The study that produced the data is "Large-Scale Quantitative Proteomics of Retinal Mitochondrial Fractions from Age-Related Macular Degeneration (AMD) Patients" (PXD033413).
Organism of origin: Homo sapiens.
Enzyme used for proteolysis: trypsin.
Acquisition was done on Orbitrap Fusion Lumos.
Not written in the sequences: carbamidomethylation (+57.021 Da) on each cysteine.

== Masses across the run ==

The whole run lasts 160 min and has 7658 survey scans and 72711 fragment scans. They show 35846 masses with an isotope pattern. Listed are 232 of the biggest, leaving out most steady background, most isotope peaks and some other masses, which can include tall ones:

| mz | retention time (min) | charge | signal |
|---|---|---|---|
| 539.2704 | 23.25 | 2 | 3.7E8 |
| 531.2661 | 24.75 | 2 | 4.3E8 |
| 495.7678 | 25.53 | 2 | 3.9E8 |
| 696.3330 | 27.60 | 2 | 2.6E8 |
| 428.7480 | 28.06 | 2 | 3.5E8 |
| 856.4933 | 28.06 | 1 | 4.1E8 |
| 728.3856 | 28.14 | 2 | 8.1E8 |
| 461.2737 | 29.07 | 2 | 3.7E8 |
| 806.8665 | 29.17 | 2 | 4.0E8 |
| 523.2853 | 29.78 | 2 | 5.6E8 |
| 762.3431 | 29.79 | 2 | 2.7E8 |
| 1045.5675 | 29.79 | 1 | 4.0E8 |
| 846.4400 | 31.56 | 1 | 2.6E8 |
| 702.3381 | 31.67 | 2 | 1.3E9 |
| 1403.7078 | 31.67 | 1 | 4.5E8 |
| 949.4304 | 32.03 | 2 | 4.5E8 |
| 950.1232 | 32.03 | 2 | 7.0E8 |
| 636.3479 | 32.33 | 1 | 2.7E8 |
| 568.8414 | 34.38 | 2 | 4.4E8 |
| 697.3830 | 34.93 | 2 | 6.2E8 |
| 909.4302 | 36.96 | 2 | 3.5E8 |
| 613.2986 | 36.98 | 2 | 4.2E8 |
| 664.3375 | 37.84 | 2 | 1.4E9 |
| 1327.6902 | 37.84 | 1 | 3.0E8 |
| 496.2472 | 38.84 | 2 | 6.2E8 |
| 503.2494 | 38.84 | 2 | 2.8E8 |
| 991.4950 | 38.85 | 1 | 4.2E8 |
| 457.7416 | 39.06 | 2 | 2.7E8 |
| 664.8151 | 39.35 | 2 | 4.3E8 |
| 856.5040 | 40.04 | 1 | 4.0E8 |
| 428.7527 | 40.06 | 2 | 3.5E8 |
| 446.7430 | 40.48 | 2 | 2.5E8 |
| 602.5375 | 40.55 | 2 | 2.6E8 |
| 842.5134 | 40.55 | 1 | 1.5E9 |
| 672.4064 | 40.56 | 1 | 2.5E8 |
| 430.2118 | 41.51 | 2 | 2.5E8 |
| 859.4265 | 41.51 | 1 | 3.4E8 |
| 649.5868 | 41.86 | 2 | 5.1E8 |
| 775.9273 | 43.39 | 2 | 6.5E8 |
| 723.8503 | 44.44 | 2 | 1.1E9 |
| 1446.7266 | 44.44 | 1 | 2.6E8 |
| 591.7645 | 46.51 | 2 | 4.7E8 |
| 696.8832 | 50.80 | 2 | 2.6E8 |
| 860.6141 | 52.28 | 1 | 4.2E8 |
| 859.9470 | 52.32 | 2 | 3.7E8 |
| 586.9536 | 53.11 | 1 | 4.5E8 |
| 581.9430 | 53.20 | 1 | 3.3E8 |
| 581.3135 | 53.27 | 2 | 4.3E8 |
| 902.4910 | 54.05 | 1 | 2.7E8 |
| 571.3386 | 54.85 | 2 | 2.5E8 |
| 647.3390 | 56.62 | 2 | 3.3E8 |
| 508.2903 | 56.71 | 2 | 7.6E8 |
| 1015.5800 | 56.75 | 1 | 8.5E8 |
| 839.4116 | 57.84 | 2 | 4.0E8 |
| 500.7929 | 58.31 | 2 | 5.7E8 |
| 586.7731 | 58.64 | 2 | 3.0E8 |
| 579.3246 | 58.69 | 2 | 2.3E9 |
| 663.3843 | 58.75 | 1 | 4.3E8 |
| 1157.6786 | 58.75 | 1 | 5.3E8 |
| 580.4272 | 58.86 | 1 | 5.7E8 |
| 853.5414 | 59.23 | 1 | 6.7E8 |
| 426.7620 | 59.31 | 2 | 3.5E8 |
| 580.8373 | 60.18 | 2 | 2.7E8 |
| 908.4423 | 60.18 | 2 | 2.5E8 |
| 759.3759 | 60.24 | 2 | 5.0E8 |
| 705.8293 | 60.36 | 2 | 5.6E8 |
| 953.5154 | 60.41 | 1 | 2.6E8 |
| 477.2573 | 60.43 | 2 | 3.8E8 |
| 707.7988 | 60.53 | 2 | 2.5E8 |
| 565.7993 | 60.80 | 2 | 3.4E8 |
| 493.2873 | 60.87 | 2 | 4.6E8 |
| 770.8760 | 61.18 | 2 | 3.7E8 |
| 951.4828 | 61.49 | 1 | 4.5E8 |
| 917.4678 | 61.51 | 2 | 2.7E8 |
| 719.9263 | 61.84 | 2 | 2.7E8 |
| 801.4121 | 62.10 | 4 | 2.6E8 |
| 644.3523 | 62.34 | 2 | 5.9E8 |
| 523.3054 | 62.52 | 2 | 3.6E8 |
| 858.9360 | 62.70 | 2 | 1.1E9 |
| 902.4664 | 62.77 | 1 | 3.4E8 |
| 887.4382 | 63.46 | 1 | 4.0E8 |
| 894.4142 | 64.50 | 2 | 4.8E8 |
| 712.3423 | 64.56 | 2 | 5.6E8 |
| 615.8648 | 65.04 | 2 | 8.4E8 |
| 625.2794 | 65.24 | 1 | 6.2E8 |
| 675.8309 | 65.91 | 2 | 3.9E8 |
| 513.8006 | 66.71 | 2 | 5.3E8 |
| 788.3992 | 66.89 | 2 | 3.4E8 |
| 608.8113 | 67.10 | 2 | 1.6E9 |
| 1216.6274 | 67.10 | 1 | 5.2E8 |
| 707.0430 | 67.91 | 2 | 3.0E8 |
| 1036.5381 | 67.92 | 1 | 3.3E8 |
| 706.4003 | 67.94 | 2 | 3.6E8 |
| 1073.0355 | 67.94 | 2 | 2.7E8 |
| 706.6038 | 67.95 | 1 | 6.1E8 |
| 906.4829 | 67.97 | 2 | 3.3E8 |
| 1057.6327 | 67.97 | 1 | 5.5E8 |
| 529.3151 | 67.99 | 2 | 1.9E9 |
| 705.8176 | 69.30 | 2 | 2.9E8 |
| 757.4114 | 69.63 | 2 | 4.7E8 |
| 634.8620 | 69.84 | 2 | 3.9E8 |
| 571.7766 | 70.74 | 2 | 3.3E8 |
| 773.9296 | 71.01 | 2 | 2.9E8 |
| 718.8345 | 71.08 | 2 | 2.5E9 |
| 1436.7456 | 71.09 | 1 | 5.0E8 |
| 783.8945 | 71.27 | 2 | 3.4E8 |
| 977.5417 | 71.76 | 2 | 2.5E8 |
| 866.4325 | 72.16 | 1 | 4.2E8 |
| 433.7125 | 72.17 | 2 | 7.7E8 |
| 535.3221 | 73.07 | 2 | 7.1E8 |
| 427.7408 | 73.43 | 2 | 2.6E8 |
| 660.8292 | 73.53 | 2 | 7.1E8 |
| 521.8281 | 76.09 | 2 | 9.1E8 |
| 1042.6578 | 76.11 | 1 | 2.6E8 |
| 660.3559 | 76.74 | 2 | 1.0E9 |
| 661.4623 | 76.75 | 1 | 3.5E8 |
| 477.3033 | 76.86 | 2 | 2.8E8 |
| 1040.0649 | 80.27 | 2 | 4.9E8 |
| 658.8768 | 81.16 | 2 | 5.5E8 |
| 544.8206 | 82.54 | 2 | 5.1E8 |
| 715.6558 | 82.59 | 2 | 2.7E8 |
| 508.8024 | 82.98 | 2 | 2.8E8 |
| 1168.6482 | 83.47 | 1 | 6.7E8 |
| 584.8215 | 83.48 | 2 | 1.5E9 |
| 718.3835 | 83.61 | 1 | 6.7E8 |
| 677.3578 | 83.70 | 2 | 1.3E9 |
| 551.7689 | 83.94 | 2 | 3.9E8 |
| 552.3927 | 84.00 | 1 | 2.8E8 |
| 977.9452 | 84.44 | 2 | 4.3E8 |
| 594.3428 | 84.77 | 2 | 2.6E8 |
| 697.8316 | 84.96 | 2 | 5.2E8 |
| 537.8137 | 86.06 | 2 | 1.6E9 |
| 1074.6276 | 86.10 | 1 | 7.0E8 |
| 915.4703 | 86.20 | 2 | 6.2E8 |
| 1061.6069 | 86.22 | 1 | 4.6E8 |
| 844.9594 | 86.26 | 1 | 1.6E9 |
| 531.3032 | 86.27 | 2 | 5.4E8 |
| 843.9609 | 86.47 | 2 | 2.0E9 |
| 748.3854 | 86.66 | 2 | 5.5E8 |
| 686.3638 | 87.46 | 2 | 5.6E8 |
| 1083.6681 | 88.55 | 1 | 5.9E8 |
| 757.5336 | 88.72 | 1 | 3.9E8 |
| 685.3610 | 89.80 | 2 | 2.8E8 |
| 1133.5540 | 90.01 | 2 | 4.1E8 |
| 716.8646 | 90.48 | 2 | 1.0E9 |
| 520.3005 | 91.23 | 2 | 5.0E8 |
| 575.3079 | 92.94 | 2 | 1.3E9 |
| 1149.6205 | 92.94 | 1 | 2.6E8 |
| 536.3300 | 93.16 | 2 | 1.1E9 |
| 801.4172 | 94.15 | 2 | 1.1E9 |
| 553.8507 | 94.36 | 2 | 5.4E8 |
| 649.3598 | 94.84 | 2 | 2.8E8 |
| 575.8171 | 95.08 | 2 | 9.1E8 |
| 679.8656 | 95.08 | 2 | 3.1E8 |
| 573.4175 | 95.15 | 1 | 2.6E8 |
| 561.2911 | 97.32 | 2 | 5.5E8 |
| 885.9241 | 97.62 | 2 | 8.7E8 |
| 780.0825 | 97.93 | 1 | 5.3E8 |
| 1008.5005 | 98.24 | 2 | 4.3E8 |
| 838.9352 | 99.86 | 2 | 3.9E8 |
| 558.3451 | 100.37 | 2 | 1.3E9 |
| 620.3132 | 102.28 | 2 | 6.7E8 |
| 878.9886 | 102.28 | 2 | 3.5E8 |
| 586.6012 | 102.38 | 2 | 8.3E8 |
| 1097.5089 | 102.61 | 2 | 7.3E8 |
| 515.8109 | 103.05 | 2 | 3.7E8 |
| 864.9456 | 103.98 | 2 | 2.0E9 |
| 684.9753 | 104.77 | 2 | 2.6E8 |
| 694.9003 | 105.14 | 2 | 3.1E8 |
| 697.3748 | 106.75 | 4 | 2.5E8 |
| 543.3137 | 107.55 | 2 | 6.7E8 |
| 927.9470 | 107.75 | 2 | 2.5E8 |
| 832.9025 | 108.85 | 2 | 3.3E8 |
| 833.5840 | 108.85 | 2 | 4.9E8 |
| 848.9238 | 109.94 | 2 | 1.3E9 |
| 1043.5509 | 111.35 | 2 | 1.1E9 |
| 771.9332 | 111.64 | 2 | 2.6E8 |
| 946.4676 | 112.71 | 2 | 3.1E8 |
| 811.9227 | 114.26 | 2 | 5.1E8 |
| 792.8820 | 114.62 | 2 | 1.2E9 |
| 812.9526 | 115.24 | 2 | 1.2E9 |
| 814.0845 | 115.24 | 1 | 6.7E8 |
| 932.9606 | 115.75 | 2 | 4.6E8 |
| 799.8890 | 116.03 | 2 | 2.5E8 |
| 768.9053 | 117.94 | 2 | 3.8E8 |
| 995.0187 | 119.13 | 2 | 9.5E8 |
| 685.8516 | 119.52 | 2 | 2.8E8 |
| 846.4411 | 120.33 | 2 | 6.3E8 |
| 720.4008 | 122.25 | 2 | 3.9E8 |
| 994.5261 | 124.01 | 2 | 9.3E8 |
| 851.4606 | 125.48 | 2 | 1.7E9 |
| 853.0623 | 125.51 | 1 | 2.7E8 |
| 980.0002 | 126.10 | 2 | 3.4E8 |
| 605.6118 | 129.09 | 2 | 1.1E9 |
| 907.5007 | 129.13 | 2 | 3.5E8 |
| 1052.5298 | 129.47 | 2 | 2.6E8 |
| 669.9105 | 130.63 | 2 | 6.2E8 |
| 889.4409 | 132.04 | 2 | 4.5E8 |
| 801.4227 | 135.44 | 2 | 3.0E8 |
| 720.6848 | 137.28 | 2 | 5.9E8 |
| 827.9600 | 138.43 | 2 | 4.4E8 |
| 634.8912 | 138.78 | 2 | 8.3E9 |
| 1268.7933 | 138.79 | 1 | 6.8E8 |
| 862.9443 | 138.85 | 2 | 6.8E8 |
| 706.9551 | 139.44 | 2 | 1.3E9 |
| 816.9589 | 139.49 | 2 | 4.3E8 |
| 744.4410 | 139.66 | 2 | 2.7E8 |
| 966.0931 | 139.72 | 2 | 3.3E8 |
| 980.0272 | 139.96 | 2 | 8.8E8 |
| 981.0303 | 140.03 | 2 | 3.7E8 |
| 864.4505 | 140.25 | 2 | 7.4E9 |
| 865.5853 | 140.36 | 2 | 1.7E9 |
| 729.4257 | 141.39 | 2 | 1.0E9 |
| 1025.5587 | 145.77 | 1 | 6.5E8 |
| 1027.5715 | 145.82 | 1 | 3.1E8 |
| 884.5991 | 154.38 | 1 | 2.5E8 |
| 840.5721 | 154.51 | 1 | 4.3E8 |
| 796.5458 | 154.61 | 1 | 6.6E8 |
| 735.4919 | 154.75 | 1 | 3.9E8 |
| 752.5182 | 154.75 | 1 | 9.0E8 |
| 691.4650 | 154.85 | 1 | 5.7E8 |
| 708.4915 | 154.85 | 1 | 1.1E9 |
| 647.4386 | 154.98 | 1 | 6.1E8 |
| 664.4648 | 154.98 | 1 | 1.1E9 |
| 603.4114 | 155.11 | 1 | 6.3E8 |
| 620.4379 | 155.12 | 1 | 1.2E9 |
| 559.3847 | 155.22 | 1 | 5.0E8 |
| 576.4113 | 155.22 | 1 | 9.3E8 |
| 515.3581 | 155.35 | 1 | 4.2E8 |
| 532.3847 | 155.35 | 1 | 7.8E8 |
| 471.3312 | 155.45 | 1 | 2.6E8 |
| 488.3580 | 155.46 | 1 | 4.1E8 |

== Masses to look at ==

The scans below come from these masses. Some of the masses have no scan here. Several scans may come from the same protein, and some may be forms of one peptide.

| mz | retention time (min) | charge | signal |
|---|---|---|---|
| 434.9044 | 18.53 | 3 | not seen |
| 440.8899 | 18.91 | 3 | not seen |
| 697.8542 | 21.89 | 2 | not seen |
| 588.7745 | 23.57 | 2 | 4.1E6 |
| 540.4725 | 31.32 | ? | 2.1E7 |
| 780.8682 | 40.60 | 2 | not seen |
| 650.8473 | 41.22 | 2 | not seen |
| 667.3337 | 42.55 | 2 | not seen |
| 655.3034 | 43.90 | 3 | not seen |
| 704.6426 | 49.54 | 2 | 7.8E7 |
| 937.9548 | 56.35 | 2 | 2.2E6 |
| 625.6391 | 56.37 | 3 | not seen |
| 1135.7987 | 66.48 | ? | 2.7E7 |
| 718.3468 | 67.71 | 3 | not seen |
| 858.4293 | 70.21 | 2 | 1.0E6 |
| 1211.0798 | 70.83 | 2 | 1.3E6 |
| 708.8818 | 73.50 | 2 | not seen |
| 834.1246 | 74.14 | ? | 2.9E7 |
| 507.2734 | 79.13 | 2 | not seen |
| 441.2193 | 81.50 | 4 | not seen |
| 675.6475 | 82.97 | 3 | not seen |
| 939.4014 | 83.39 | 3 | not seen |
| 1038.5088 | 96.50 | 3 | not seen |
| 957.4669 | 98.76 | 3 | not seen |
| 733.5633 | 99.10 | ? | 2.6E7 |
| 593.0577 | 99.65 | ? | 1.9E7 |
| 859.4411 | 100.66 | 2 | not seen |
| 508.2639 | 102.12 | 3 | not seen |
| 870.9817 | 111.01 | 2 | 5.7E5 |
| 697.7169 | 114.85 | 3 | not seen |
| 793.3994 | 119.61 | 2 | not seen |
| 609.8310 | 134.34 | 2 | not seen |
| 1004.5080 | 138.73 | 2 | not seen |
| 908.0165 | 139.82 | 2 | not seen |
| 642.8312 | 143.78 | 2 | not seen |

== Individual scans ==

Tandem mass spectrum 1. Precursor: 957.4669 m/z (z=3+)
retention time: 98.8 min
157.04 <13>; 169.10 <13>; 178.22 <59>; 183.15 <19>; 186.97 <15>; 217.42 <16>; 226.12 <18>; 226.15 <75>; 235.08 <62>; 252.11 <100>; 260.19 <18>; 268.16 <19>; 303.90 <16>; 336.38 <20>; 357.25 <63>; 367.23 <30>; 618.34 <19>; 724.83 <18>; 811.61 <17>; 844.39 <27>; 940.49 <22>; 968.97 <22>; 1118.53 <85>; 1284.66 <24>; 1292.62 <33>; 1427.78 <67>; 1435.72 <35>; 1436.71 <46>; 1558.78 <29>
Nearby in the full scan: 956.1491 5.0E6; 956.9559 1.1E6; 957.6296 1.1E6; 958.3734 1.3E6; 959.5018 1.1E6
Peaks accounted for: y2 +LK at 260.19; y13 at 1435.72; b2 +NH at 252.11; b6 at 618.34; y20-NH3++ at 1118.53; b2-NH3 at 235.08; int. PAV at 268.16; int. PAVV at 367.23
Proposed peptides:
- NHPAVVMWSVANEPASHLESAGYYLK (confidence 0.60)
Source protein: Beta-glucuronidase (GUSB, P08236), if the peptide is right

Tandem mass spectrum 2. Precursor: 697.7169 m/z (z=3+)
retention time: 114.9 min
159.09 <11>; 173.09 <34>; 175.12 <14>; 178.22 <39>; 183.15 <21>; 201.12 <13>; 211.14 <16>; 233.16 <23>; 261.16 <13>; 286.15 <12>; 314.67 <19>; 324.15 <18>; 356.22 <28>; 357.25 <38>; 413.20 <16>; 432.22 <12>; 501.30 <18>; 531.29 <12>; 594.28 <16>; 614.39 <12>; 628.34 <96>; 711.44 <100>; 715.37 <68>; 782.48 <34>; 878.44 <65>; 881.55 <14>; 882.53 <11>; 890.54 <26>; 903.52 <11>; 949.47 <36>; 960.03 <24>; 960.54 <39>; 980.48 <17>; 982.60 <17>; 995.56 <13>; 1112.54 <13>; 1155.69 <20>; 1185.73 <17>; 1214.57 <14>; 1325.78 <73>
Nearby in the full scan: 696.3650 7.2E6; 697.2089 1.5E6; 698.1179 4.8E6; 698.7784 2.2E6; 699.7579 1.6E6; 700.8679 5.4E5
Peaks accounted for: y3 +PLK at 357.25; y5 +GS at 501.30; y6 +L at 614.39; y7 +P at 711.44; y7++ at 356.22; y8 +A at 782.48; y9 +V at 881.55; y10 +T at 982.60; y13 +PFV at 1325.78; y18++ at 960.03; y19++ +A at 995.56; b2 +TA at 173.09; b8++ at 432.22; imm W at 159.09; y18++ isotope at 960.54
Proposed peptides:
- TANGVWHPFVTVAPLGSPLK (confidence 0.99)
Source protein: von Willebrand factor A domain-containing protein 8 (VWA8, A3KMH1)

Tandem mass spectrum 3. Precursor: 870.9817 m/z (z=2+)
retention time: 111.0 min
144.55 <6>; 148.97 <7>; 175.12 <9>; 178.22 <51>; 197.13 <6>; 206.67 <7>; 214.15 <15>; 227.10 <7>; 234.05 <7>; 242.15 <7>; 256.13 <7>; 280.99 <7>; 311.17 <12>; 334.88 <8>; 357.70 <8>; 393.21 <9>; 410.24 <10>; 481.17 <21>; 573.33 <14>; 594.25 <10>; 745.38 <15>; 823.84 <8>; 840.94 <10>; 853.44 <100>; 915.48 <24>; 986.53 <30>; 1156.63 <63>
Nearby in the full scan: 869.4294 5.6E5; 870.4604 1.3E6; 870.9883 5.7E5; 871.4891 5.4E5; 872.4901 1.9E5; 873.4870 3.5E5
Peaks accounted for: y1 +R at 175.12; y5 at 573.33; y7 +GD at 745.38; y9 +GL at 915.48; y10 +A at 986.53; y12 +GL at 1156.63; int. GLA at 242.15
Proposed peptides:
- Q(+0.98)ISVRGLAGLGDVAEVR (confidence 0.80)
- QISVRGLAGLGDVAEVR isolated at M+1 (confidence 0.10)
Source protein: Glycogen phosphorylase, brain form (PYGB, P11216)

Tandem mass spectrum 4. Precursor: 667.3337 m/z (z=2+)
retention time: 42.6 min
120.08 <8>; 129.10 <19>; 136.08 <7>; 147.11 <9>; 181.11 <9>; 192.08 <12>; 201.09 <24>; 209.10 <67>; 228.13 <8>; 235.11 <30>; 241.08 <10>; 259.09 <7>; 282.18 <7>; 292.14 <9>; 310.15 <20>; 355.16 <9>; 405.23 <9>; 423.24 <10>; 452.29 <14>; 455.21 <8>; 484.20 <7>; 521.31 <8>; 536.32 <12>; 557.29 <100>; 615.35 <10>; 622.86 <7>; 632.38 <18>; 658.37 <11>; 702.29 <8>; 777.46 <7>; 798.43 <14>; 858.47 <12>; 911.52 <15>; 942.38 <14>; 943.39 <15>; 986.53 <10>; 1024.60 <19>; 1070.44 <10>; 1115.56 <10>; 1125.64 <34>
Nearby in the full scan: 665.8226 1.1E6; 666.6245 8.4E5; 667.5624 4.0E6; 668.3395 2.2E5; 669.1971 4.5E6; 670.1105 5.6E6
Peaks accounted for: y6 at 702.29; b5 at 632.38; b7 +PE at 858.47; b8 +Q at 986.53; b9 +E at 1115.56; y2-H2O at 201.09; b4-NH3 at 452.29; b5-NH3 at 615.35; imm Y at 136.08
Proposed peptides:
- KILNYPEQEEA (confidence 0.90)
Source protein: E3 ubiquitin-protein ligase MARCHF5 (MARCHF5, Q9NX47)
Probably mixed in: AHTLILQPPSEK/2 at m/z 667.38, with y1 at 147.11; b2 at 209.10; b3 at 310.15; b5 at 536.32; y5 at 557.29; b7 at 777.46; y7 at 798.43; y8 at 911.52; y9 at 1024.60; y10 at 1125.64

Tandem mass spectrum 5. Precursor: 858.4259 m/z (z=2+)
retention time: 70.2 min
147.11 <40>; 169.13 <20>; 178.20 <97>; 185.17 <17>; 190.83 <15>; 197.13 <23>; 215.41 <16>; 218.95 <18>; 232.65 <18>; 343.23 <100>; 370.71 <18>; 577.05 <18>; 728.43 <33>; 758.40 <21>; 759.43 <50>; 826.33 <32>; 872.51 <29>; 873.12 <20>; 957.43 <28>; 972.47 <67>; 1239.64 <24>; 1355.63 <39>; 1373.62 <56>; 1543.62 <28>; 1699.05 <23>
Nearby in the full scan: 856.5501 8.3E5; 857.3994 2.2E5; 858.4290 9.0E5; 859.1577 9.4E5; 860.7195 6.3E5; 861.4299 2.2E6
Peaks accounted for: y1 +K at 147.11; y3 +PV at 343.23; y7 at 759.43; y8 +L at 872.51; y11 +ETH at 1239.64; y13++ +FE at 758.40; b8 at 957.43; b12 at 1373.62; b7-H2O at 826.33; b12-H2O at 1355.63; int. PV-CO at 169.13; int. PV at 197.13
Proposed peptides:
- EAFEETHLTSLDPVK (confidence 0.90)
Source protein: Pyridoxine-5'-phosphate oxidase (PNPO, Q9NVS9)

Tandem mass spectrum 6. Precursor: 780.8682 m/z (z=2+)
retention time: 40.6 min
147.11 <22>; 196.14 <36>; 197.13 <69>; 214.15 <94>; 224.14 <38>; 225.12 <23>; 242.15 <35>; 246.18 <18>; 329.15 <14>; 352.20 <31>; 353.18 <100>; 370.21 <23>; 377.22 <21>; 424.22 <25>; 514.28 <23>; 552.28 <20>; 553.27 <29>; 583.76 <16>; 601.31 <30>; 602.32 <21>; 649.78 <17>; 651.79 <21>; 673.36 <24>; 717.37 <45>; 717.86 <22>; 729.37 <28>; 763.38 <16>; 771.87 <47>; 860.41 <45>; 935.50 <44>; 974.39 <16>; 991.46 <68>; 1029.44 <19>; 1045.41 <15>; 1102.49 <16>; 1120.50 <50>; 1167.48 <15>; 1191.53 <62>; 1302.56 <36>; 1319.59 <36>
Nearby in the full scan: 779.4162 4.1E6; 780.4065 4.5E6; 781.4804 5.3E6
Peaks accounted for: y1 +K at 147.11; y2 +V at 246.18; y3 +M at 377.22; y4 +H at 514.28; y5 +S at 601.31; y6 +Q at 729.37; y7 +M at 860.41; y8 +M at 991.46; y9 +E at 1120.50; y10 +A at 1191.53; y11 +Q at 1319.59; b2 +QL at 242.15; b3 +Q at 370.21; y9-H2O at 1102.49; y11-NH3 at 1302.56; y11-NH3++ at 651.79; b2-H2O at 224.14; b2-NH3 at 225.12; b3-H2O at 352.20; b3-NH3 at 353.18; b4-NH3 at 424.22; b5-H2O at 552.28; b5-NH3 at 553.27; b9-H2O at 1029.44; b10-NH3 at 1167.48; b10-H2O++ at 583.76; b11-NH3++ at 649.78; a2 at 214.15; precursor-H2O++ at 771.87; int. QAE at 329.15
Proposed peptides:
- QLQAEMMQSHMVK (confidence 0.99)
Source protein: von Willebrand factor A domain-containing protein 8 (VWA8, A3KMH1)

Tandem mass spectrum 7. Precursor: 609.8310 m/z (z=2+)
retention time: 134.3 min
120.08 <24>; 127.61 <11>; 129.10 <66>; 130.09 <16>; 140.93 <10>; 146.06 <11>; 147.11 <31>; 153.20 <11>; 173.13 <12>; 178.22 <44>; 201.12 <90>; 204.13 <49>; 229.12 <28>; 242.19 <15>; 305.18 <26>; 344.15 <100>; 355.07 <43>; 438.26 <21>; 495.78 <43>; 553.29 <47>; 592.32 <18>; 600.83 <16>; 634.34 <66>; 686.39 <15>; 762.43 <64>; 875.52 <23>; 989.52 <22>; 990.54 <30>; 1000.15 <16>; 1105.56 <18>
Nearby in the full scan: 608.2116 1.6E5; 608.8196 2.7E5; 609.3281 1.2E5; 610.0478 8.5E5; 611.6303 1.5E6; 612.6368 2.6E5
Peaks accounted for: y1 +K at 147.11; y2 +G at 204.13; y3 +T at 305.18; y6 +SEL at 634.34; y7 +K at 762.43; y8 +L at 875.52; y8++ at 438.26; y9 +D at 990.54; y9++ at 495.78; y10++ +D at 553.29; b2 +LD at 229.12; b3 +D at 344.15; y1-H2O at 129.10; y1-NH3 at 130.09; a2 at 201.12; precursor-H2O++ at 600.83; int. LK at 242.19
Proposed peptides:
- LDDLKSELTGK (confidence 0.99)
Source protein: Annexin A5 (ANXA5, P08758)

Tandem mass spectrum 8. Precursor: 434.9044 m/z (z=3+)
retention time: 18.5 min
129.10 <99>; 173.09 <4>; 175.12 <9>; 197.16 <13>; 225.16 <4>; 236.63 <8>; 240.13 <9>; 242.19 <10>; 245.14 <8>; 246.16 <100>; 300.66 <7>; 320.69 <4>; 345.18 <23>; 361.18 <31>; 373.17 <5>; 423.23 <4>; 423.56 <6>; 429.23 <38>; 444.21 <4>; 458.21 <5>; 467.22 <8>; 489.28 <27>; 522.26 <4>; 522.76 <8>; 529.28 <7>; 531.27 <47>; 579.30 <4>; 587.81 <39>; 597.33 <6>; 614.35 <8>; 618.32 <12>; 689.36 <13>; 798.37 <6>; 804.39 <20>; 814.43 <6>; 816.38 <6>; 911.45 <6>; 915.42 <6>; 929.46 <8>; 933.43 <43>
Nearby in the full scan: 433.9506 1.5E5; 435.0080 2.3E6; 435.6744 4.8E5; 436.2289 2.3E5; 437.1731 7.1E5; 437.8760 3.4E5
Peaks accounted for: y1 +R at 175.12; y8++ at 423.23; y10++ +SE at 531.27; y11++ +L at 587.81; b2 +KL at 242.19; b9++ at 444.21; y10-H2O++ at 522.26; y10-NH3++ at 522.76; b2-NH3 at 225.16; precursor-NH3+++ at 429.23
Proposed peptides:
- KLSEGDGAEKLR (confidence 0.90)
Source protein: Glucagon-like peptide 2 receptor (GLP2R, O95838)

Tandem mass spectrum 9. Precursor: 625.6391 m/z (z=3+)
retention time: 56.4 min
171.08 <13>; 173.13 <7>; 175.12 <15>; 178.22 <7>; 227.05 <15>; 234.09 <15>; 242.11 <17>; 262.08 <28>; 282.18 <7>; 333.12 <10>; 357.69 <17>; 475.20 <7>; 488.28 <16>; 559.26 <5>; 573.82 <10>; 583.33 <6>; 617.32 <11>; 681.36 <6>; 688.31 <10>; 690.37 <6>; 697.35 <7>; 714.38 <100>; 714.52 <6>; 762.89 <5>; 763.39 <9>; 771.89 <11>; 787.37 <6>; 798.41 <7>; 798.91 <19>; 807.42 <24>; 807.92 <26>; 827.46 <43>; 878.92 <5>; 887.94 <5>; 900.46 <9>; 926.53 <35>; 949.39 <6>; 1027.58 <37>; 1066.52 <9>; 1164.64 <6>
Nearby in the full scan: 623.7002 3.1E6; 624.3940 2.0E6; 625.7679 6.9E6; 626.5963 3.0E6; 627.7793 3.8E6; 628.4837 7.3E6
Peaks accounted for: y1 +R at 175.12; y4 +ALE at 488.28; y5 +E at 617.32; y6 +P at 714.38; y6++ at 357.69; y7 +L at 827.46; y8 +V at 926.53; y9 +T at 1027.58; y10 +H at 1164.64; y12++ +TN at 690.37; y13++ +Y at 771.89; y14++ +A at 807.42; b2 +TC at 262.08; b3 +A at 333.12; b8 at 949.39; b8++ at 475.20; y6-NH3 at 697.35; y10-H2O++ at 573.82; y12-H2O++ at 681.36; y13-H2O++ at 762.89; y13-NH3++ at 763.39; y14-H2O++ at 798.41; y14-NH3++ at 798.91; y15-NH3++ at 878.92; a2 at 234.09; y14++ isotope at 807.92
Proposed peptides:
- TCAYTNHTVLPEALER (confidence 0.99)
Source protein: Glycogen phosphorylase, brain form (PYGB, P11216) (or a close relative)

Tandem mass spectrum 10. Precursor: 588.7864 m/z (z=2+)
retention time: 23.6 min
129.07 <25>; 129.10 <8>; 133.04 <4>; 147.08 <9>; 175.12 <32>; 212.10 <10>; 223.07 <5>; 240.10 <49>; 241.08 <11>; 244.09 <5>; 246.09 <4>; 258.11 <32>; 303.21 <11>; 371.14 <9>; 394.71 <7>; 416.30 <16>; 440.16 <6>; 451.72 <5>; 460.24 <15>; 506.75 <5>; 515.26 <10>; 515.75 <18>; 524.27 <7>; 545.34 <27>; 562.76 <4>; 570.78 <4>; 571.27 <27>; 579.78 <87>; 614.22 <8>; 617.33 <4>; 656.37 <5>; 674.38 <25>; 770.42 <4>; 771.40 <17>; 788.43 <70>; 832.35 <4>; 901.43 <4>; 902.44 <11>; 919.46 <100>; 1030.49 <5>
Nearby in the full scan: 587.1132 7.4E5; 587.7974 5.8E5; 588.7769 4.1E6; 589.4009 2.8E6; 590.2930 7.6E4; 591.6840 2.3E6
Peaks accounted for: y1 +R at 175.12; y2 +K at 303.21; y3 +L at 416.30; y4 +E at 545.34; y5 +E at 674.38; y6 +N at 788.43; y6++ at 394.71; y7 +M at 919.46; y7++ at 460.24; y8++ +Q at 524.27; b2 +EQ at 258.11; y5-H2O at 656.37; y6-H2O at 770.42; y6-NH3 at 771.40; y7-NH3 at 902.44; y7-NH3++ at 451.72; y8-NH3 at 1030.49; y8-H2O++ at 515.26; y8-NH3++ at 515.75; b2-H2O at 240.10; b2-NH3 at 241.08; b3-H2O at 371.14; b5-H2O at 614.22; precursor-H2O++ at 579.78; int. NE at 244.09; int. MN at 246.09
Proposed peptides:
- EQMNEELKR (confidence 0.99)
Source protein: Potassium voltage-gated channel subfamily B member 1 (KCNB1, Q14721)

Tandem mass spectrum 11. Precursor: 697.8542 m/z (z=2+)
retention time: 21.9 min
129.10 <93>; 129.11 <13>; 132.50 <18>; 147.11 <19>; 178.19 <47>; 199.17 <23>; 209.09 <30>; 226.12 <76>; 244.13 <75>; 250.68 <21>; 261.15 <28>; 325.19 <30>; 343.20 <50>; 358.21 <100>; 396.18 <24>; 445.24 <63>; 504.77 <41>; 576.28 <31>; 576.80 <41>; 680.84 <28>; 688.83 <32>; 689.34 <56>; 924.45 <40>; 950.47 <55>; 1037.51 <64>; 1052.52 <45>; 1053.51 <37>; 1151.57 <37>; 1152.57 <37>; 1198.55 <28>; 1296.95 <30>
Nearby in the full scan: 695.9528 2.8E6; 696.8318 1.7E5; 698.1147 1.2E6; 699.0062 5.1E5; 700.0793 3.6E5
Peaks accounted for: y1 +K at 147.11; y2 +N at 261.15; y3 +P at 358.21; y4 +S at 445.24; y8 at 924.45; y9 +Q at 1052.52; y10 +V at 1151.57; y10++ at 576.28; b2 +DK at 244.13; b3 +V at 343.20; b8 at 950.47; b9 +S at 1037.51; y1-H2O at 129.10; b2-H2O at 226.12; b3-H2O at 325.19; precursor-NH3++ at 689.34; y10 isotope at 1152.57
Proposed peptides:
- DKVQDNHLSPNK (confidence 0.99)
Source protein: Potassium voltage-gated channel subfamily B member 1 (KCNB1, Q14721)

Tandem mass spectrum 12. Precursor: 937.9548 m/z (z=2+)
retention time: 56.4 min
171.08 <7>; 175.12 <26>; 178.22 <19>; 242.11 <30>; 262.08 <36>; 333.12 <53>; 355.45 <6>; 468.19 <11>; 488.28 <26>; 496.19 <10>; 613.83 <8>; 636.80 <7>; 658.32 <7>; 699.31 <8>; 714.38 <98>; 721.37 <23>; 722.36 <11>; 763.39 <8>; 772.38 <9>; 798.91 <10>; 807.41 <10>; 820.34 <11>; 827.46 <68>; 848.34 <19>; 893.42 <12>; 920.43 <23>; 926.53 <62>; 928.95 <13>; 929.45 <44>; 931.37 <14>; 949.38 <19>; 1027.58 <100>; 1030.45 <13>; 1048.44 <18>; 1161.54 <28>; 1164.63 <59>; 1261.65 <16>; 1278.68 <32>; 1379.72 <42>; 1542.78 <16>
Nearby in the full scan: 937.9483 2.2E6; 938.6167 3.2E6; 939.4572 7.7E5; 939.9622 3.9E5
Same neutral mass as scan 9, in a different charge state and at about the same time. Recurring here: scan 9's y1, y4, y6, y7, y8, y9, y10 and y14++.
Peaks accounted for: y1 +R at 175.12; y4 +ALE at 488.28; y6 +PE at 714.38; y7 +L at 827.46; y8 +V at 926.53; y9 +T at 1027.58; y10 +H at 1164.63; y11 +N at 1278.68; y12 +T at 1379.72; y13 +Y at 1542.78; y14++ +A at 807.41; b2 +TC at 262.08; b3 +A at 333.12; b4 +Y at 496.19; b7 +TNH at 848.34; b8 +T at 949.38; b9 +V at 1048.44; b10 +L at 1161.54; y11-NH3 at 1261.65; y13-NH3++ at 763.39; y14-NH3++ at 798.91; b8-H2O at 931.37; b9-H2O at 1030.45; a4 at 468.19; precursor-H2O++ at 928.95; precursor-NH3++ at 929.45
Proposed peptides:
- TCAYTNHTVLPEALER (confidence 0.99)
Source protein: Glycogen phosphorylase, brain form (PYGB, P11216) (or a close relative)

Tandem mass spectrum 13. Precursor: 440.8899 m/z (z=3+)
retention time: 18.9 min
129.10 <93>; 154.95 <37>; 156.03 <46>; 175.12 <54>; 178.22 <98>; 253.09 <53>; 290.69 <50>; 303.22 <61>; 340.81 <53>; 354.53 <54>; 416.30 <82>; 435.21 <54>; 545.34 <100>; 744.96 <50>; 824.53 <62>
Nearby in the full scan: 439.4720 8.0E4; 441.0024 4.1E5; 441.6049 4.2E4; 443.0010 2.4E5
Compared with scan 10, the neutral mass is about 144.09 Da heavier. Shared peaks include that scan's y1, y2, y3 and y4.
Peaks accounted for: y1 +R at 175.12; y2 +K at 303.22; y3 +L at 416.30; y4 +E at 545.34; precursor-NH3+++ at 435.21
Proposed peptides:
- KEQM(+15.99)NEELKR (confidence 0.90)
Source protein: Potassium voltage-gated channel subfamily B member 1 (KCNB1, Q14721)

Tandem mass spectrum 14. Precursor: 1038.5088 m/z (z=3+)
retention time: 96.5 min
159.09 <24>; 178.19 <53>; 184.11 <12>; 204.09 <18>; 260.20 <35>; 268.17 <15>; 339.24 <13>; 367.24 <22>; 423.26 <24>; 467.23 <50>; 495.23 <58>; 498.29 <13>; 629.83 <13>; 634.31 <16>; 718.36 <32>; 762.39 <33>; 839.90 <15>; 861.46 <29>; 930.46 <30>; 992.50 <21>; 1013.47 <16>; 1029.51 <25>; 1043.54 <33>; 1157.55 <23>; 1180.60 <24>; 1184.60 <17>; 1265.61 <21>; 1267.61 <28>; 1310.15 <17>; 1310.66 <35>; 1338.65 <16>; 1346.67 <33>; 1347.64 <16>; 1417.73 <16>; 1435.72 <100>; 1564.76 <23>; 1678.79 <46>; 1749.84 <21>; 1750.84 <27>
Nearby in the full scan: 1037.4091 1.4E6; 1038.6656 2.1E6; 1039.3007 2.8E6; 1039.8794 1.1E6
Peaks accounted for: y2 +LK at 260.20; y3 +Y at 423.26; y8 at 930.46; y9 +L at 1043.54; y10 +H at 1180.60; y11 +S at 1267.61; y11++ at 634.31; y12 +A at 1338.65; y14 +EP at 1564.76; y16 +AN at 1749.84; y24++ at 1310.15; b4 at 495.23; b7 +PAV at 762.39; b8 +V at 861.46; b9 +M at 992.50; b11 +WS at 1265.61; b13 +VA at 1435.72; b13++ at 718.36; b15 +NE at 1678.79; b15++ at 839.90; b12-H2O at 1346.67; b12-NH3 at 1347.64; b13-H2O at 1417.73; a4 at 467.23; int. PAV at 268.17; int. PAVV at 367.24; imm W at 159.09; y16 isotope at 1750.84
Proposed peptides:
- DKNHPAVVMWSVANEPASHLESAGYYLK (confidence 0.99)
Source protein: Beta-glucuronidase (GUSB, P08236)

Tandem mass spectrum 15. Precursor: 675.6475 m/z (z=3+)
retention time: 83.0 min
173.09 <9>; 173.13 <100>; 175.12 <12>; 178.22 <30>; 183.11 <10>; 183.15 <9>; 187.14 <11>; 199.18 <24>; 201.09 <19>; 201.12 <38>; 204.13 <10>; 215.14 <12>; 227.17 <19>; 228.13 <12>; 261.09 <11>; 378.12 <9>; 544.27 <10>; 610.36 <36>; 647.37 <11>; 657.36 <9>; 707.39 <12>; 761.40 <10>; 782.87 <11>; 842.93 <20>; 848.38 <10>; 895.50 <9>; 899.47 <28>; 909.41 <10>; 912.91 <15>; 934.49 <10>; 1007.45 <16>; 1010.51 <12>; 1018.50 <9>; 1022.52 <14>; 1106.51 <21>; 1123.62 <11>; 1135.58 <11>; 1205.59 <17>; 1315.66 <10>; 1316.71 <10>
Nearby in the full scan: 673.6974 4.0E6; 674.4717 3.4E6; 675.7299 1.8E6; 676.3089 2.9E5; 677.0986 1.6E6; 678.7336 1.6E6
Peaks accounted for: y2 +GK at 204.13; y9 at 1007.45; y10 +V at 1106.51; y11 +V at 1205.59; y14++ +MDI at 782.87; y15++ +M at 848.38; y16++ +E at 912.91; b2 +SI at 201.12; b9 at 1018.50; b2-H2O at 183.11; a2 at 173.13; int. MMD at 378.12
Proposed peptides:
- SIEMMDIVVEKN(+0.98)GENMGK (confidence 0.65)
- SIEMMDIVVEKNGEN(+0.98)MGK (confidence 0.15)
Source protein: Potassium voltage-gated channel subfamily B member 1 (KCNB1, Q14721), if the peptide is right

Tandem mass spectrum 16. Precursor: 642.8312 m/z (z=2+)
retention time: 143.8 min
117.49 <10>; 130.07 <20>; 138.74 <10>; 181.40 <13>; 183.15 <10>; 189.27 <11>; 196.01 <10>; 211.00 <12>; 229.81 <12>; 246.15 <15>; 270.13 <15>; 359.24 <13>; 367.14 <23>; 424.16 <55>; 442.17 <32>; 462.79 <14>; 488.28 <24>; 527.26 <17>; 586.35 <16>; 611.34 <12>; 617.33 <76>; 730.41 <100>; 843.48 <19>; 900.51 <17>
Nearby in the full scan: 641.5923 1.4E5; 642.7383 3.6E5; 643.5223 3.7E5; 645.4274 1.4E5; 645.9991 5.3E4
Peaks accounted for: y4 at 586.35; y6 +SG at 730.41; y7 +L at 843.48; b3 +MYF at 442.17; b3-H2O at 424.16
Proposed peptides:
- MYFLSGWPKR (confidence 0.90)
Source protein: Guanine nucleotide exchange factor subunit RIC1 (RIC1, Q4ADV7)

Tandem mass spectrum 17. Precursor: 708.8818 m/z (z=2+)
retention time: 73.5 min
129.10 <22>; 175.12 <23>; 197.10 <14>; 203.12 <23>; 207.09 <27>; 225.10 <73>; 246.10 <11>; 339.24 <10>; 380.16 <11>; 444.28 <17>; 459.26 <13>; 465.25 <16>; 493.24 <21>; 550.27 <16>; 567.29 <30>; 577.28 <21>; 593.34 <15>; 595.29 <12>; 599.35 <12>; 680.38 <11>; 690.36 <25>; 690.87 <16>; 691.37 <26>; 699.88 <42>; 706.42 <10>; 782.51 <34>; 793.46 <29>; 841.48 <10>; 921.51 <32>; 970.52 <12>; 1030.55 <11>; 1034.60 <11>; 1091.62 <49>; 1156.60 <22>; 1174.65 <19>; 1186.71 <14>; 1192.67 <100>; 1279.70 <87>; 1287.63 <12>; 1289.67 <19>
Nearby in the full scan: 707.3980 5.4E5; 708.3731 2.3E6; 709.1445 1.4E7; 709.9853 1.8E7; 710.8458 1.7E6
Peaks accounted for: y1 +R at 175.12; y5 at 593.34; y6 +L at 706.42; y7 +S at 793.46; y8 +Q at 921.51; y9 +L at 1034.60; y10 +G at 1091.62; y11 +T at 1192.67; y12 +S at 1279.70; b2 +HS at 225.10; y11-H2O at 1174.65; b2-H2O at 207.09; a2 at 197.10; precursor-H2O++ at 699.88
Proposed peptides:
- HSTGLQSLGFTLR (confidence 0.99)
Source protein: Potassium voltage-gated channel subfamily B member 1 (KCNB1, Q14721) (or a close relative)
Probably mixed in: KMWEELPEVVR/2 at m/z 708.37, with y5 at 599.35; y7 at 841.48; y8 at 970.52; y9 at 1156.60; y10 at 1287.63

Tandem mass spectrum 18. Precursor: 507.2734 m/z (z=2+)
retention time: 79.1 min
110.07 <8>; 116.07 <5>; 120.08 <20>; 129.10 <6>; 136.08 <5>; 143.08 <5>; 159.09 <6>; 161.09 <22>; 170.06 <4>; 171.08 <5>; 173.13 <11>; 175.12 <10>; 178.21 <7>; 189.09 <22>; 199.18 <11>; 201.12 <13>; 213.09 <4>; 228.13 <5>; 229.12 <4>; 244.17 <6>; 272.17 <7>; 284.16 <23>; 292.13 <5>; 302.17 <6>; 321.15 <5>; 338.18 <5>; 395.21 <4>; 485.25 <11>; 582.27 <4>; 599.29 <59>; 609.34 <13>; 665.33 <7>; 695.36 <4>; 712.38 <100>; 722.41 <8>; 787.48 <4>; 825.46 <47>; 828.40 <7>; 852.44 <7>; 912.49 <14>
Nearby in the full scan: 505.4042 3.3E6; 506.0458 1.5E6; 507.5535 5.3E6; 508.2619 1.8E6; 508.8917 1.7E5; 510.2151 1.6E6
Peaks accounted for: y1 +R at 175.12; y2 +Y at 338.18; y3 +F at 485.25; y4 +N at 599.29; y5 +L at 712.38; y6 +I at 825.46; y7 +S at 912.49; b2 +TS at 189.09; b3 +I at 302.17; y2-NH3 at 321.15; y4-NH3 at 582.27; b2-H2O at 171.08; b3-H2O at 284.16; a2 at 161.09; int. SI-CO at 173.13; int. SI at 201.12; int. LN at 228.13; imm F at 120.08; imm Y at 136.08
Proposed peptides:
- TSILNFYR (confidence 0.99)
Source protein: Potassium voltage-gated channel subfamily B member 1 (KCNB1, Q14721) (or a close relative)

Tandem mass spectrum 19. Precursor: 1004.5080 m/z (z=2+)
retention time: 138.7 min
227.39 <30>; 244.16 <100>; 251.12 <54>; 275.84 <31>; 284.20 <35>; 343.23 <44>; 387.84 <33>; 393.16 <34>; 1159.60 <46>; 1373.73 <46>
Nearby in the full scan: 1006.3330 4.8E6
Peaks accounted for: y2 +PK at 244.16; y3 +V at 343.23; y11 at 1159.60; y13 +TL at 1373.73; b3 +FMN at 393.16; a2 at 251.12
Proposed peptides:
- FMNELTLTELDMGVAVPK (confidence 0.90)
Source protein: Testis-expressed protein 2 (TEX2, Q8IWB9)

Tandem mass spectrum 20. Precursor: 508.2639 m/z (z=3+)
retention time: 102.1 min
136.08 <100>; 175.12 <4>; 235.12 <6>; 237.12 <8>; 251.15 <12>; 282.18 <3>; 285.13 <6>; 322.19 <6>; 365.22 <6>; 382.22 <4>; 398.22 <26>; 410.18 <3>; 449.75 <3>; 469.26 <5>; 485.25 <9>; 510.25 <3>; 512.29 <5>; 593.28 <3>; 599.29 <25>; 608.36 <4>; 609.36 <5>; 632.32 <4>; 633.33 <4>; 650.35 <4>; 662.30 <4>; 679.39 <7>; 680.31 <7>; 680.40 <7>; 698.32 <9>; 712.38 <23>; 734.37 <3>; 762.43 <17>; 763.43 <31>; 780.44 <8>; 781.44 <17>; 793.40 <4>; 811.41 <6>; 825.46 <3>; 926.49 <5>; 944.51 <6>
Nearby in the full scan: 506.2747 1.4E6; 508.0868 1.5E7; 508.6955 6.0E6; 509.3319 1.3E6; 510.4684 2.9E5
Against scan 18, the neutral mass is about 509.24 Da heavier. Recurring here: scan 18's y1, y3, y4, y5 and y6. Shifted by that mass: scan 18's b2 to 698.32 (b7 here), b3 to 811.41 (b8 here).
Peaks accounted for: y1 +R at 175.12; y3 +FY at 485.25; y4 +N at 599.29; y5 +L at 712.38; y6 +I at 825.46; b2 +HP at 235.12; b5 +GAF at 510.25; b7 +TS at 698.32; b8 +I at 811.41; b6-H2O at 593.28; b7-H2O at 680.31; b8-H2O at 793.40; imm Y at 136.08
Proposed peptides:
- HPGAFTSILNFYR (confidence 0.98)
Source protein: Potassium voltage-gated channel subfamily B member 1 (KCNB1, Q14721) (or a close relative)

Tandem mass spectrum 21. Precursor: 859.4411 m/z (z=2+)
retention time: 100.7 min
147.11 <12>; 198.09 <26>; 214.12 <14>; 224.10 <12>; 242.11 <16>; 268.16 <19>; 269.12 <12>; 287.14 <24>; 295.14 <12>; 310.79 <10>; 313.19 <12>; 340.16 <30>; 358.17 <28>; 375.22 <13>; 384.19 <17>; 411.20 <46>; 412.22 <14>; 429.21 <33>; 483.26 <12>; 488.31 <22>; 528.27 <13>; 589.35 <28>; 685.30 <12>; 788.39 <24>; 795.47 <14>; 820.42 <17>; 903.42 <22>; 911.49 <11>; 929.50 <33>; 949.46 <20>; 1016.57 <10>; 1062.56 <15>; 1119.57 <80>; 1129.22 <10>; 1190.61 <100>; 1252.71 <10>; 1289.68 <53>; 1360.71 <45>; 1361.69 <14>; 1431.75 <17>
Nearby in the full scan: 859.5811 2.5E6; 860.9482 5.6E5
Peaks accounted for: y1 +K at 147.11; y3 +LD at 375.22; y4 +L at 488.31; y5 +T at 589.35; y7 +CA at 820.42; y8 +E at 949.46; y10 +GL at 1119.57; y11 +A at 1190.61; y12 +V at 1289.68; y13 +A at 1360.71; y14 +A at 1431.75; b4 at 287.14; b5 +A at 358.17; b6 +A at 429.21; b7 +V at 528.27; b3-H2O at 198.09; b4-H2O at 269.12; b5-H2O at 340.16; b6-H2O at 411.20; int. AAA at 214.12; int. AAAV at 313.19
Proposed peptides:
- GSAAAAVAGLECATLLDK (confidence 0.99)
Source protein: Potassium voltage-gated channel subfamily B member 1 (KCNB1, Q14721)

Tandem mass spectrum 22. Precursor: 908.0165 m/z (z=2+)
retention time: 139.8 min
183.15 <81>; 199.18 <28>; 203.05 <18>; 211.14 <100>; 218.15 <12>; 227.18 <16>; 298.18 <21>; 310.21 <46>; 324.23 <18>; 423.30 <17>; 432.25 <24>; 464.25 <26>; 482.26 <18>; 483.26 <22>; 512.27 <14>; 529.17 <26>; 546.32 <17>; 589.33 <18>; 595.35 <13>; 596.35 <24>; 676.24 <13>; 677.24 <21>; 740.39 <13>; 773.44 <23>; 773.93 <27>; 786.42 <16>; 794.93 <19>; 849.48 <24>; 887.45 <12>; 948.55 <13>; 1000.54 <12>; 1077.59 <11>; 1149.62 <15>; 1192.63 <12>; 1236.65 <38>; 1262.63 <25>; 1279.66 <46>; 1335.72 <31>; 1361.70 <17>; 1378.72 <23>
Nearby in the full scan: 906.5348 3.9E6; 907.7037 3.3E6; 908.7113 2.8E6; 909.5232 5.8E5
Peaks accounted for: y2 +AK at 218.15; y4 +DV at 432.25; y5 +R(+0.98) at 589.33; y7 +FI at 849.48; y8 +V at 948.55; y9 +E at 1077.59; y10 +D at 1192.63; y11 +S at 1279.66; y12 +V at 1378.72; y14++ +PL at 794.93; b2 +LL at 227.18; b3 +P at 324.23; y11-NH3 at 1262.63; y12-NH3 at 1361.70; y14-NH3++ at 786.42; a2 at 199.18; int. PLV at 310.21; int. LPLV at 423.30; int. PLVSD at 512.27
Proposed peptides:
- LLPLVSDEVFIR(+0.98)DVAK (confidence 0.90)
Source protein: Glycogen phosphorylase, brain form (PYGB, P11216)

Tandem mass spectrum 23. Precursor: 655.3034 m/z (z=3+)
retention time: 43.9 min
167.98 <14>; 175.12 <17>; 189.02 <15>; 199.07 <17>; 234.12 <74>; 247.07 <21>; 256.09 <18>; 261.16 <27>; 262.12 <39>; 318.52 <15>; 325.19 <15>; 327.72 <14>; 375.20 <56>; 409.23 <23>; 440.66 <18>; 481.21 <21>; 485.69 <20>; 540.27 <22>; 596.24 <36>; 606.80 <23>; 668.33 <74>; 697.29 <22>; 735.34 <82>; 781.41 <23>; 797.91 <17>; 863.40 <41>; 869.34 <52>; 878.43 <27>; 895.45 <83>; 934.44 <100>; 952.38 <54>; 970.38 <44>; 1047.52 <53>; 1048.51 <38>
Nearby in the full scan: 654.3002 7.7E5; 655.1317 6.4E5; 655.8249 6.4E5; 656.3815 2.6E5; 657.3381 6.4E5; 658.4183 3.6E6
Peaks accounted for: y6 at 668.33; y7 +I at 781.41; y8 +N at 895.45; b6 at 481.21; b7 +D at 596.24; b8 +T at 697.29; b10 +GD at 869.34; b11 +T at 970.38; b11++ at 485.69; y8-NH3 at 878.43; b11-H2O at 952.38
Proposed peptides:
- HAGSGADTGDTVNIGDVSYK (confidence 0.90)
Source protein: von Willebrand factor A domain-containing protein 8 (VWA8, A3KMH1)

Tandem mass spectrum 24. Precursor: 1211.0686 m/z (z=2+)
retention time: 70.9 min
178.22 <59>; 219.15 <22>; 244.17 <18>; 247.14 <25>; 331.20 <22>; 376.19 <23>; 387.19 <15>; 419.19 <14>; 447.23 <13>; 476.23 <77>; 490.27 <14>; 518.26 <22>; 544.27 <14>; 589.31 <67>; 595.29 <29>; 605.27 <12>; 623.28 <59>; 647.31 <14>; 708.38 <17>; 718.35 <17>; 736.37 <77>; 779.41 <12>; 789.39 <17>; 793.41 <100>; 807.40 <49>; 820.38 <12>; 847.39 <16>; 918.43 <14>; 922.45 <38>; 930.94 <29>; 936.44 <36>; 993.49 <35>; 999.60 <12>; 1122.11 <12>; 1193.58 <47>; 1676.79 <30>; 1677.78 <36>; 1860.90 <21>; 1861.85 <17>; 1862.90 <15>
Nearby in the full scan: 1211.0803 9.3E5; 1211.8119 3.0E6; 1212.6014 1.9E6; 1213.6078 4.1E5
Peaks accounted for: y2 +PK at 244.17; y3 +S at 331.20; y15 at 1676.79; y17++ +PS at 930.94; b2 +FV at 247.14; b3 +E at 376.19; b4 +A at 447.23; a2 at 219.15; y15 isotope at 1677.78
Proposed peptides:
- FVEANPSPDASQHSSFFIESPK (confidence 0.90)
Source protein: Potassium voltage-gated channel subfamily B member 1 (KCNB1, Q14721)

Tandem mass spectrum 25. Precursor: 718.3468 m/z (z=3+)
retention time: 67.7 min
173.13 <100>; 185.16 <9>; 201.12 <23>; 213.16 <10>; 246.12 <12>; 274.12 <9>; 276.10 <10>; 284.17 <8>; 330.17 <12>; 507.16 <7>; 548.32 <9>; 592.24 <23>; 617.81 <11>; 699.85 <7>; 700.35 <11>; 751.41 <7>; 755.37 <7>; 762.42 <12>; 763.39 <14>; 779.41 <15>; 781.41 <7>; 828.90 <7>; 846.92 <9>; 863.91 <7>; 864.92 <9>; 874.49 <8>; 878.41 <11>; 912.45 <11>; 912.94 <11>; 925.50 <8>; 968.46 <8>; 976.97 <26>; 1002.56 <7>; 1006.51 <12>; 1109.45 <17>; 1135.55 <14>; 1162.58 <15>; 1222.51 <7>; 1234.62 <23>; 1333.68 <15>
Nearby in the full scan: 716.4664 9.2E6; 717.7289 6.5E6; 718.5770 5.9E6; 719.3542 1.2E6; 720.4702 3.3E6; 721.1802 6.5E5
Peaks accounted for: y7 at 763.39; y8 +N(+0.98) at 878.41; y9 +K at 1006.51; y10 +E at 1135.55; y11 +V at 1234.62; y11++ at 617.81; y12 +V at 1333.68; y14++ +DI at 781.41; y15++ +M at 846.92; y16++ +M at 912.45; y17++ +E at 976.97; b2 +SI at 201.12; b3 +E at 330.17; b5 +MM at 592.24; y17-NH3++ at 968.46; a2 at 173.13; int. IV-CO at 185.16; int. IV at 213.16; int. EMMD at 507.16
Proposed peptides:
- SIEMMDIVVEKN(+0.98)GENMGKK (confidence 0.98)
Source protein: Potassium voltage-gated channel subfamily B member 1 (KCNB1, Q14721)

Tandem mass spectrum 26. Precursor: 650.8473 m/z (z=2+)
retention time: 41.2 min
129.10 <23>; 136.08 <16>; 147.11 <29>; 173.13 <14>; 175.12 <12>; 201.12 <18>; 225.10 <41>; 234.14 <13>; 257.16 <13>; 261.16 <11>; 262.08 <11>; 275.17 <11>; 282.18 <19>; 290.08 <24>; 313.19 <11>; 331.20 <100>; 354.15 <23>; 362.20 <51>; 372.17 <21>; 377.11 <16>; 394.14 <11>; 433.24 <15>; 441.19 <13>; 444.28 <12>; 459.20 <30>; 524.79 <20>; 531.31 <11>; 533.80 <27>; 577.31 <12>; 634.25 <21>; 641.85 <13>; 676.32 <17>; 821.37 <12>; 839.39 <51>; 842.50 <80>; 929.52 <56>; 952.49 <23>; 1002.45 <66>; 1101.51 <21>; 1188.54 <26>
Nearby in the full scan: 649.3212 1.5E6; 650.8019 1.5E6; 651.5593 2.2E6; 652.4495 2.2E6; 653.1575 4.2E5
Peaks accounted for: y1 +K at 147.11; y2 +S at 234.14; y3 +P at 331.20; y4 +L at 444.28; y5 +S at 531.31; y8 +PLT at 842.50; y9 +S at 929.52; y10++ +H at 533.80; y11++ +S at 577.31; b3 +FSH at 372.17; b4 +S at 459.20; y1-H2O at 129.10; y3-H2O at 313.19; y10-H2O++ at 524.79; b3-H2O at 354.15; b4-H2O at 441.19; b9-H2O at 952.49; precursor-H2O++ at 641.85; int. SH at 225.10
Proposed peptides:
- FSHSPLTSLPSK (confidence 0.99)
Source protein: Potassium voltage-gated channel subfamily B member 1 (KCNB1, Q14721)
Probably mixed in: ISVYYNEATGGK/2 at m/z 651.32, with b2 at 201.12; y3 at 261.16; y4 at 362.20; y7 at 676.32; y8 at 839.39; y9 at 1002.45; y10 at 1101.51

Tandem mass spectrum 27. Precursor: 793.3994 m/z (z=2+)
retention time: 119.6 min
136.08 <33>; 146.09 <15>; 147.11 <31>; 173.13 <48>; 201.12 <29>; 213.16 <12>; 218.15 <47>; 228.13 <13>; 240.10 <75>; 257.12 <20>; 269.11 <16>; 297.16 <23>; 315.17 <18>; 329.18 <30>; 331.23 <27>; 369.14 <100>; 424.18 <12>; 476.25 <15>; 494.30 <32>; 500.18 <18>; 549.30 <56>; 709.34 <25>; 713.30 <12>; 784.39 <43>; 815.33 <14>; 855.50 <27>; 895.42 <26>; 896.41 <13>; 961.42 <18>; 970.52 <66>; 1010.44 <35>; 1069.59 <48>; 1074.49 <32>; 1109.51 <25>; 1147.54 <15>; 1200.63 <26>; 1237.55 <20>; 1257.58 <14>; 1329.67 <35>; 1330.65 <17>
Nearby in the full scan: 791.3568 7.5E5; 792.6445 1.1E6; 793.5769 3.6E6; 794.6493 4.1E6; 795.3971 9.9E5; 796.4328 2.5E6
Peaks accounted for: y1 +K at 147.11; y2 +A at 218.15; y3 +L at 331.23; y4 +Y at 494.30; y7 +TFL at 855.50; y8 +D at 970.52; y9 +V at 1069.59; y10 +M at 1200.63; y11 +E at 1329.67; b2 +QQ at 257.12; y2-NH3 at 201.12; b2-NH3 at 240.10; b3-NH3 at 369.14; b4-NH3 at 500.18; b6-H2O at 713.30; b7-NH3 at 815.33; b9-H2O at 1074.49; b10-H2O at 1237.55; precursor-H2O++ at 784.39; imm Y at 136.08
Proposed peptides:
- QQEMVDTFLYLAK (confidence 0.99)
Source protein: Tetratricopeptide repeat protein 8 (TTC8, Q8TAM2)

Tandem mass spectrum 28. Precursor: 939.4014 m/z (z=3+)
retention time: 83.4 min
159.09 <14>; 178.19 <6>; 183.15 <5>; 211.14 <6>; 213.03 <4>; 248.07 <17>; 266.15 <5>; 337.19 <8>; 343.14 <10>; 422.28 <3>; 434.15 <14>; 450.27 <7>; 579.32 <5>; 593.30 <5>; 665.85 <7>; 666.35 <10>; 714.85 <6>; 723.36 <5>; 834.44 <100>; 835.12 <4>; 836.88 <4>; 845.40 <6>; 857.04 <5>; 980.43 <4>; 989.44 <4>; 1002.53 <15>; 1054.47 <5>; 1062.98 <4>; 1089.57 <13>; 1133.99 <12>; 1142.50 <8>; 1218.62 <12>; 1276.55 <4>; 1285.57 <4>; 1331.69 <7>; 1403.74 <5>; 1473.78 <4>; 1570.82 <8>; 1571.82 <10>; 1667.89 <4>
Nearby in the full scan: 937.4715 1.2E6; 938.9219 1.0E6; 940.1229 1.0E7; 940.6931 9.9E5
Peaks accounted for: y10++ at 665.85; y11++ +D at 723.36; y13++ +ED at 845.40; y18++ at 1142.50; b2 +SC at 248.07; b3 +W at 434.15; y11-NH3++ at 714.85; y13-NH3++ at 836.88; y16-NH3++ at 980.43; y18-NH3++ at 1133.99; y20-NH3++ at 1276.55; imm W at 159.09; y10++ isotope at 666.35
Proposed peptides:
- SCWVCFATDEDDRTAEWVRPCR (confidence 0.90)
Source protein: E3 ubiquitin-protein ligase MARCHF5 (MARCHF5, Q9NX47)

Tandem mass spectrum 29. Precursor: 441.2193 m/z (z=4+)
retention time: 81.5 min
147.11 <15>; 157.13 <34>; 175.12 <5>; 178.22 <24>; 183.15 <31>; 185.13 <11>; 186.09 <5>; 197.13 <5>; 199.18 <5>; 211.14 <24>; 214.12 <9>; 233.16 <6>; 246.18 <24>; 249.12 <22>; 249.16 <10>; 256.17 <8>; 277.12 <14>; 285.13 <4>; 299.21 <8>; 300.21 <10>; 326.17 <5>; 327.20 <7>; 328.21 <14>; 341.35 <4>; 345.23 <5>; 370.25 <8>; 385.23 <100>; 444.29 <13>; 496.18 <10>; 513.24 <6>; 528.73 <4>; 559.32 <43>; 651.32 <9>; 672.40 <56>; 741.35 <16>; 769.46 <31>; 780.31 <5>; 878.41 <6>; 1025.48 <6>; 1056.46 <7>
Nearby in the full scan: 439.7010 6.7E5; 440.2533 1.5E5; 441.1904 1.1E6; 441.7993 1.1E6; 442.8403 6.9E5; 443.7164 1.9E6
Peaks accounted for: y1 +K at 147.11; y2 +V at 246.18; y6 at 741.35; y7 +H at 878.41; y8 +F at 1025.48; y8++ at 513.24; y10++ +YI at 651.32; b2 +AL at 185.13; a2 at 157.13; int. HEND at 496.18
Proposed peptides:
- ALFEYIFHHENDVK (confidence 0.99)
Source protein: Tetratricopeptide repeat protein 8 (TTC8, Q8TAM2)

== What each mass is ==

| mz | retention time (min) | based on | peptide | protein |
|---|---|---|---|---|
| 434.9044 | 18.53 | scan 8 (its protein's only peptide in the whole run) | KLSEGDGAEKLR | GLP2R (rests on one peptide) |
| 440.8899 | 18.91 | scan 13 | KEQM(+15.99)NEELKR | KCNB1 |
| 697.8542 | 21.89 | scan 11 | DKVQDNHLSPNK | KCNB1 |
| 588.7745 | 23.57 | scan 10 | EQMNEELKR | KCNB1 |
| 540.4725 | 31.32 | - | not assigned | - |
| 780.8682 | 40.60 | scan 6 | QLQAEMMQSHMVK | VWA8 |
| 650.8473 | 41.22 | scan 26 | FSHSPLTSLPSK | KCNB1 |
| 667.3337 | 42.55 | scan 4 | KILNYPEQEEA | MARCHF5 |
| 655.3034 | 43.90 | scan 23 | HAGSGADTGDTVNIGDVSYK | VWA8 |
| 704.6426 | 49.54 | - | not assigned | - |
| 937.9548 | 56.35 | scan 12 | TCAYTNHTVLPEALER | PYGB (or a close relative) |
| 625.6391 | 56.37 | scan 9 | TCAYTNHTVLPEALER | PYGB (or a close relative) |
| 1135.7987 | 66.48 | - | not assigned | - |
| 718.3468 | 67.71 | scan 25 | SIEMMDIVVEKN(+0.98)GENMGKK | KCNB1 |
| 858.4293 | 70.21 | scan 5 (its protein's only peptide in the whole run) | EAFEETHLTSLDPVK | PNPO (rests on one peptide) |
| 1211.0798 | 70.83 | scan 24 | FVEANPSPDASQHSSFFIESPK | KCNB1 |
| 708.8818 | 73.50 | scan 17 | HSTGLQSLGFTLR | KCNB1 (or a close relative) |
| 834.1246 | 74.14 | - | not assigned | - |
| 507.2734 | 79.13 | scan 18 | TSILNFYR | KCNB1 (or a close relative) |
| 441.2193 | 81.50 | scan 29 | ALFEYIFHHENDVK | TTC8 |
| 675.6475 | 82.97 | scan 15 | SIEMMDIVVEKN(+0.98)GENMGK (uncertain) | KCNB1, if the peptide is right |
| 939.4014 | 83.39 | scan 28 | SCWVCFATDEDDRTAEWVRPCR | MARCHF5 |
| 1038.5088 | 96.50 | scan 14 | DKNHPAVVMWSVANEPASHLESAGYYLK | GUSB |
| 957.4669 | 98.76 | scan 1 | NHPAVVMWSVANEPASHLESAGYYLK (uncertain) | GUSB, if the peptide is right |
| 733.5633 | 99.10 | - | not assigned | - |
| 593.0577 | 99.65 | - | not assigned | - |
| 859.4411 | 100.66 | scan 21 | GSAAAAVAGLECATLLDK | KCNB1 |
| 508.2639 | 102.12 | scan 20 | HPGAFTSILNFYR | KCNB1 (or a close relative) |
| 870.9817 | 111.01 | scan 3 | Q(+0.98)ISVRGLAGLGDVAEVR (uncertain) | PYGB |
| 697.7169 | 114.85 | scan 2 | TANGVWHPFVTVAPLGSPLK | VWA8 |
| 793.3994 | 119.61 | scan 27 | QQEMVDTFLYLAK | TTC8 |
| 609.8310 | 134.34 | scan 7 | LDDLKSELTGK | ANXA5 |
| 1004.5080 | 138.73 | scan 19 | FMNELTLTELDMGVAVPK | TEX2 |
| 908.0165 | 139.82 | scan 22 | LLPLVSDEVFIR(+0.98)DVAK | PYGB |
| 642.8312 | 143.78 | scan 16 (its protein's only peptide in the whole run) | MYFLSGWPKR | RIC1 (rests on one peptide) |

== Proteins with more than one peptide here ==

- Scans 2, 6 and 23: 3 peptides of von Willebrand factor A domain-containing protein 8 (VWA8, A3KMH1). These scans cover residues 47-66, 429-441 and 1160-1179 of its 1905 residues.
- Scans 3, 9, 12 and 22: 3 peptides of Glycogen phosphorylase, brain form (PYGB, P11216). These scans cover residues 13-29, 372-387 and 522-537 of its 843 residues. 1 of the peptides could also come from a close relative.
- Scans 4 and 28: 2 peptides of E3 ubiquitin-protein ligase MARCHF5 (MARCHF5, Q9NX47). These scans cover residues 13-34 and 268-278 of its 278 residues.
- Scans 10, 11, 13, 17, 18, 20, 21, 24, 25 and 26: 10 peptides of Potassium voltage-gated channel subfamily B member 1 (KCNB1, Q14721). These scans cover residues 88-100, 141-150, 313-325, 457-487, 604-615, 637-658 and 699-716 of its 858 residues. 3 of the peptides could also come from a close relative. Scan 15 may belong here too.
- Scans 27 and 29: 2 peptides of Tetratricopeptide repeat protein 8 (TTC8, Q8TAM2). These scans cover residues 194-207 and 280-292 of its 541 residues.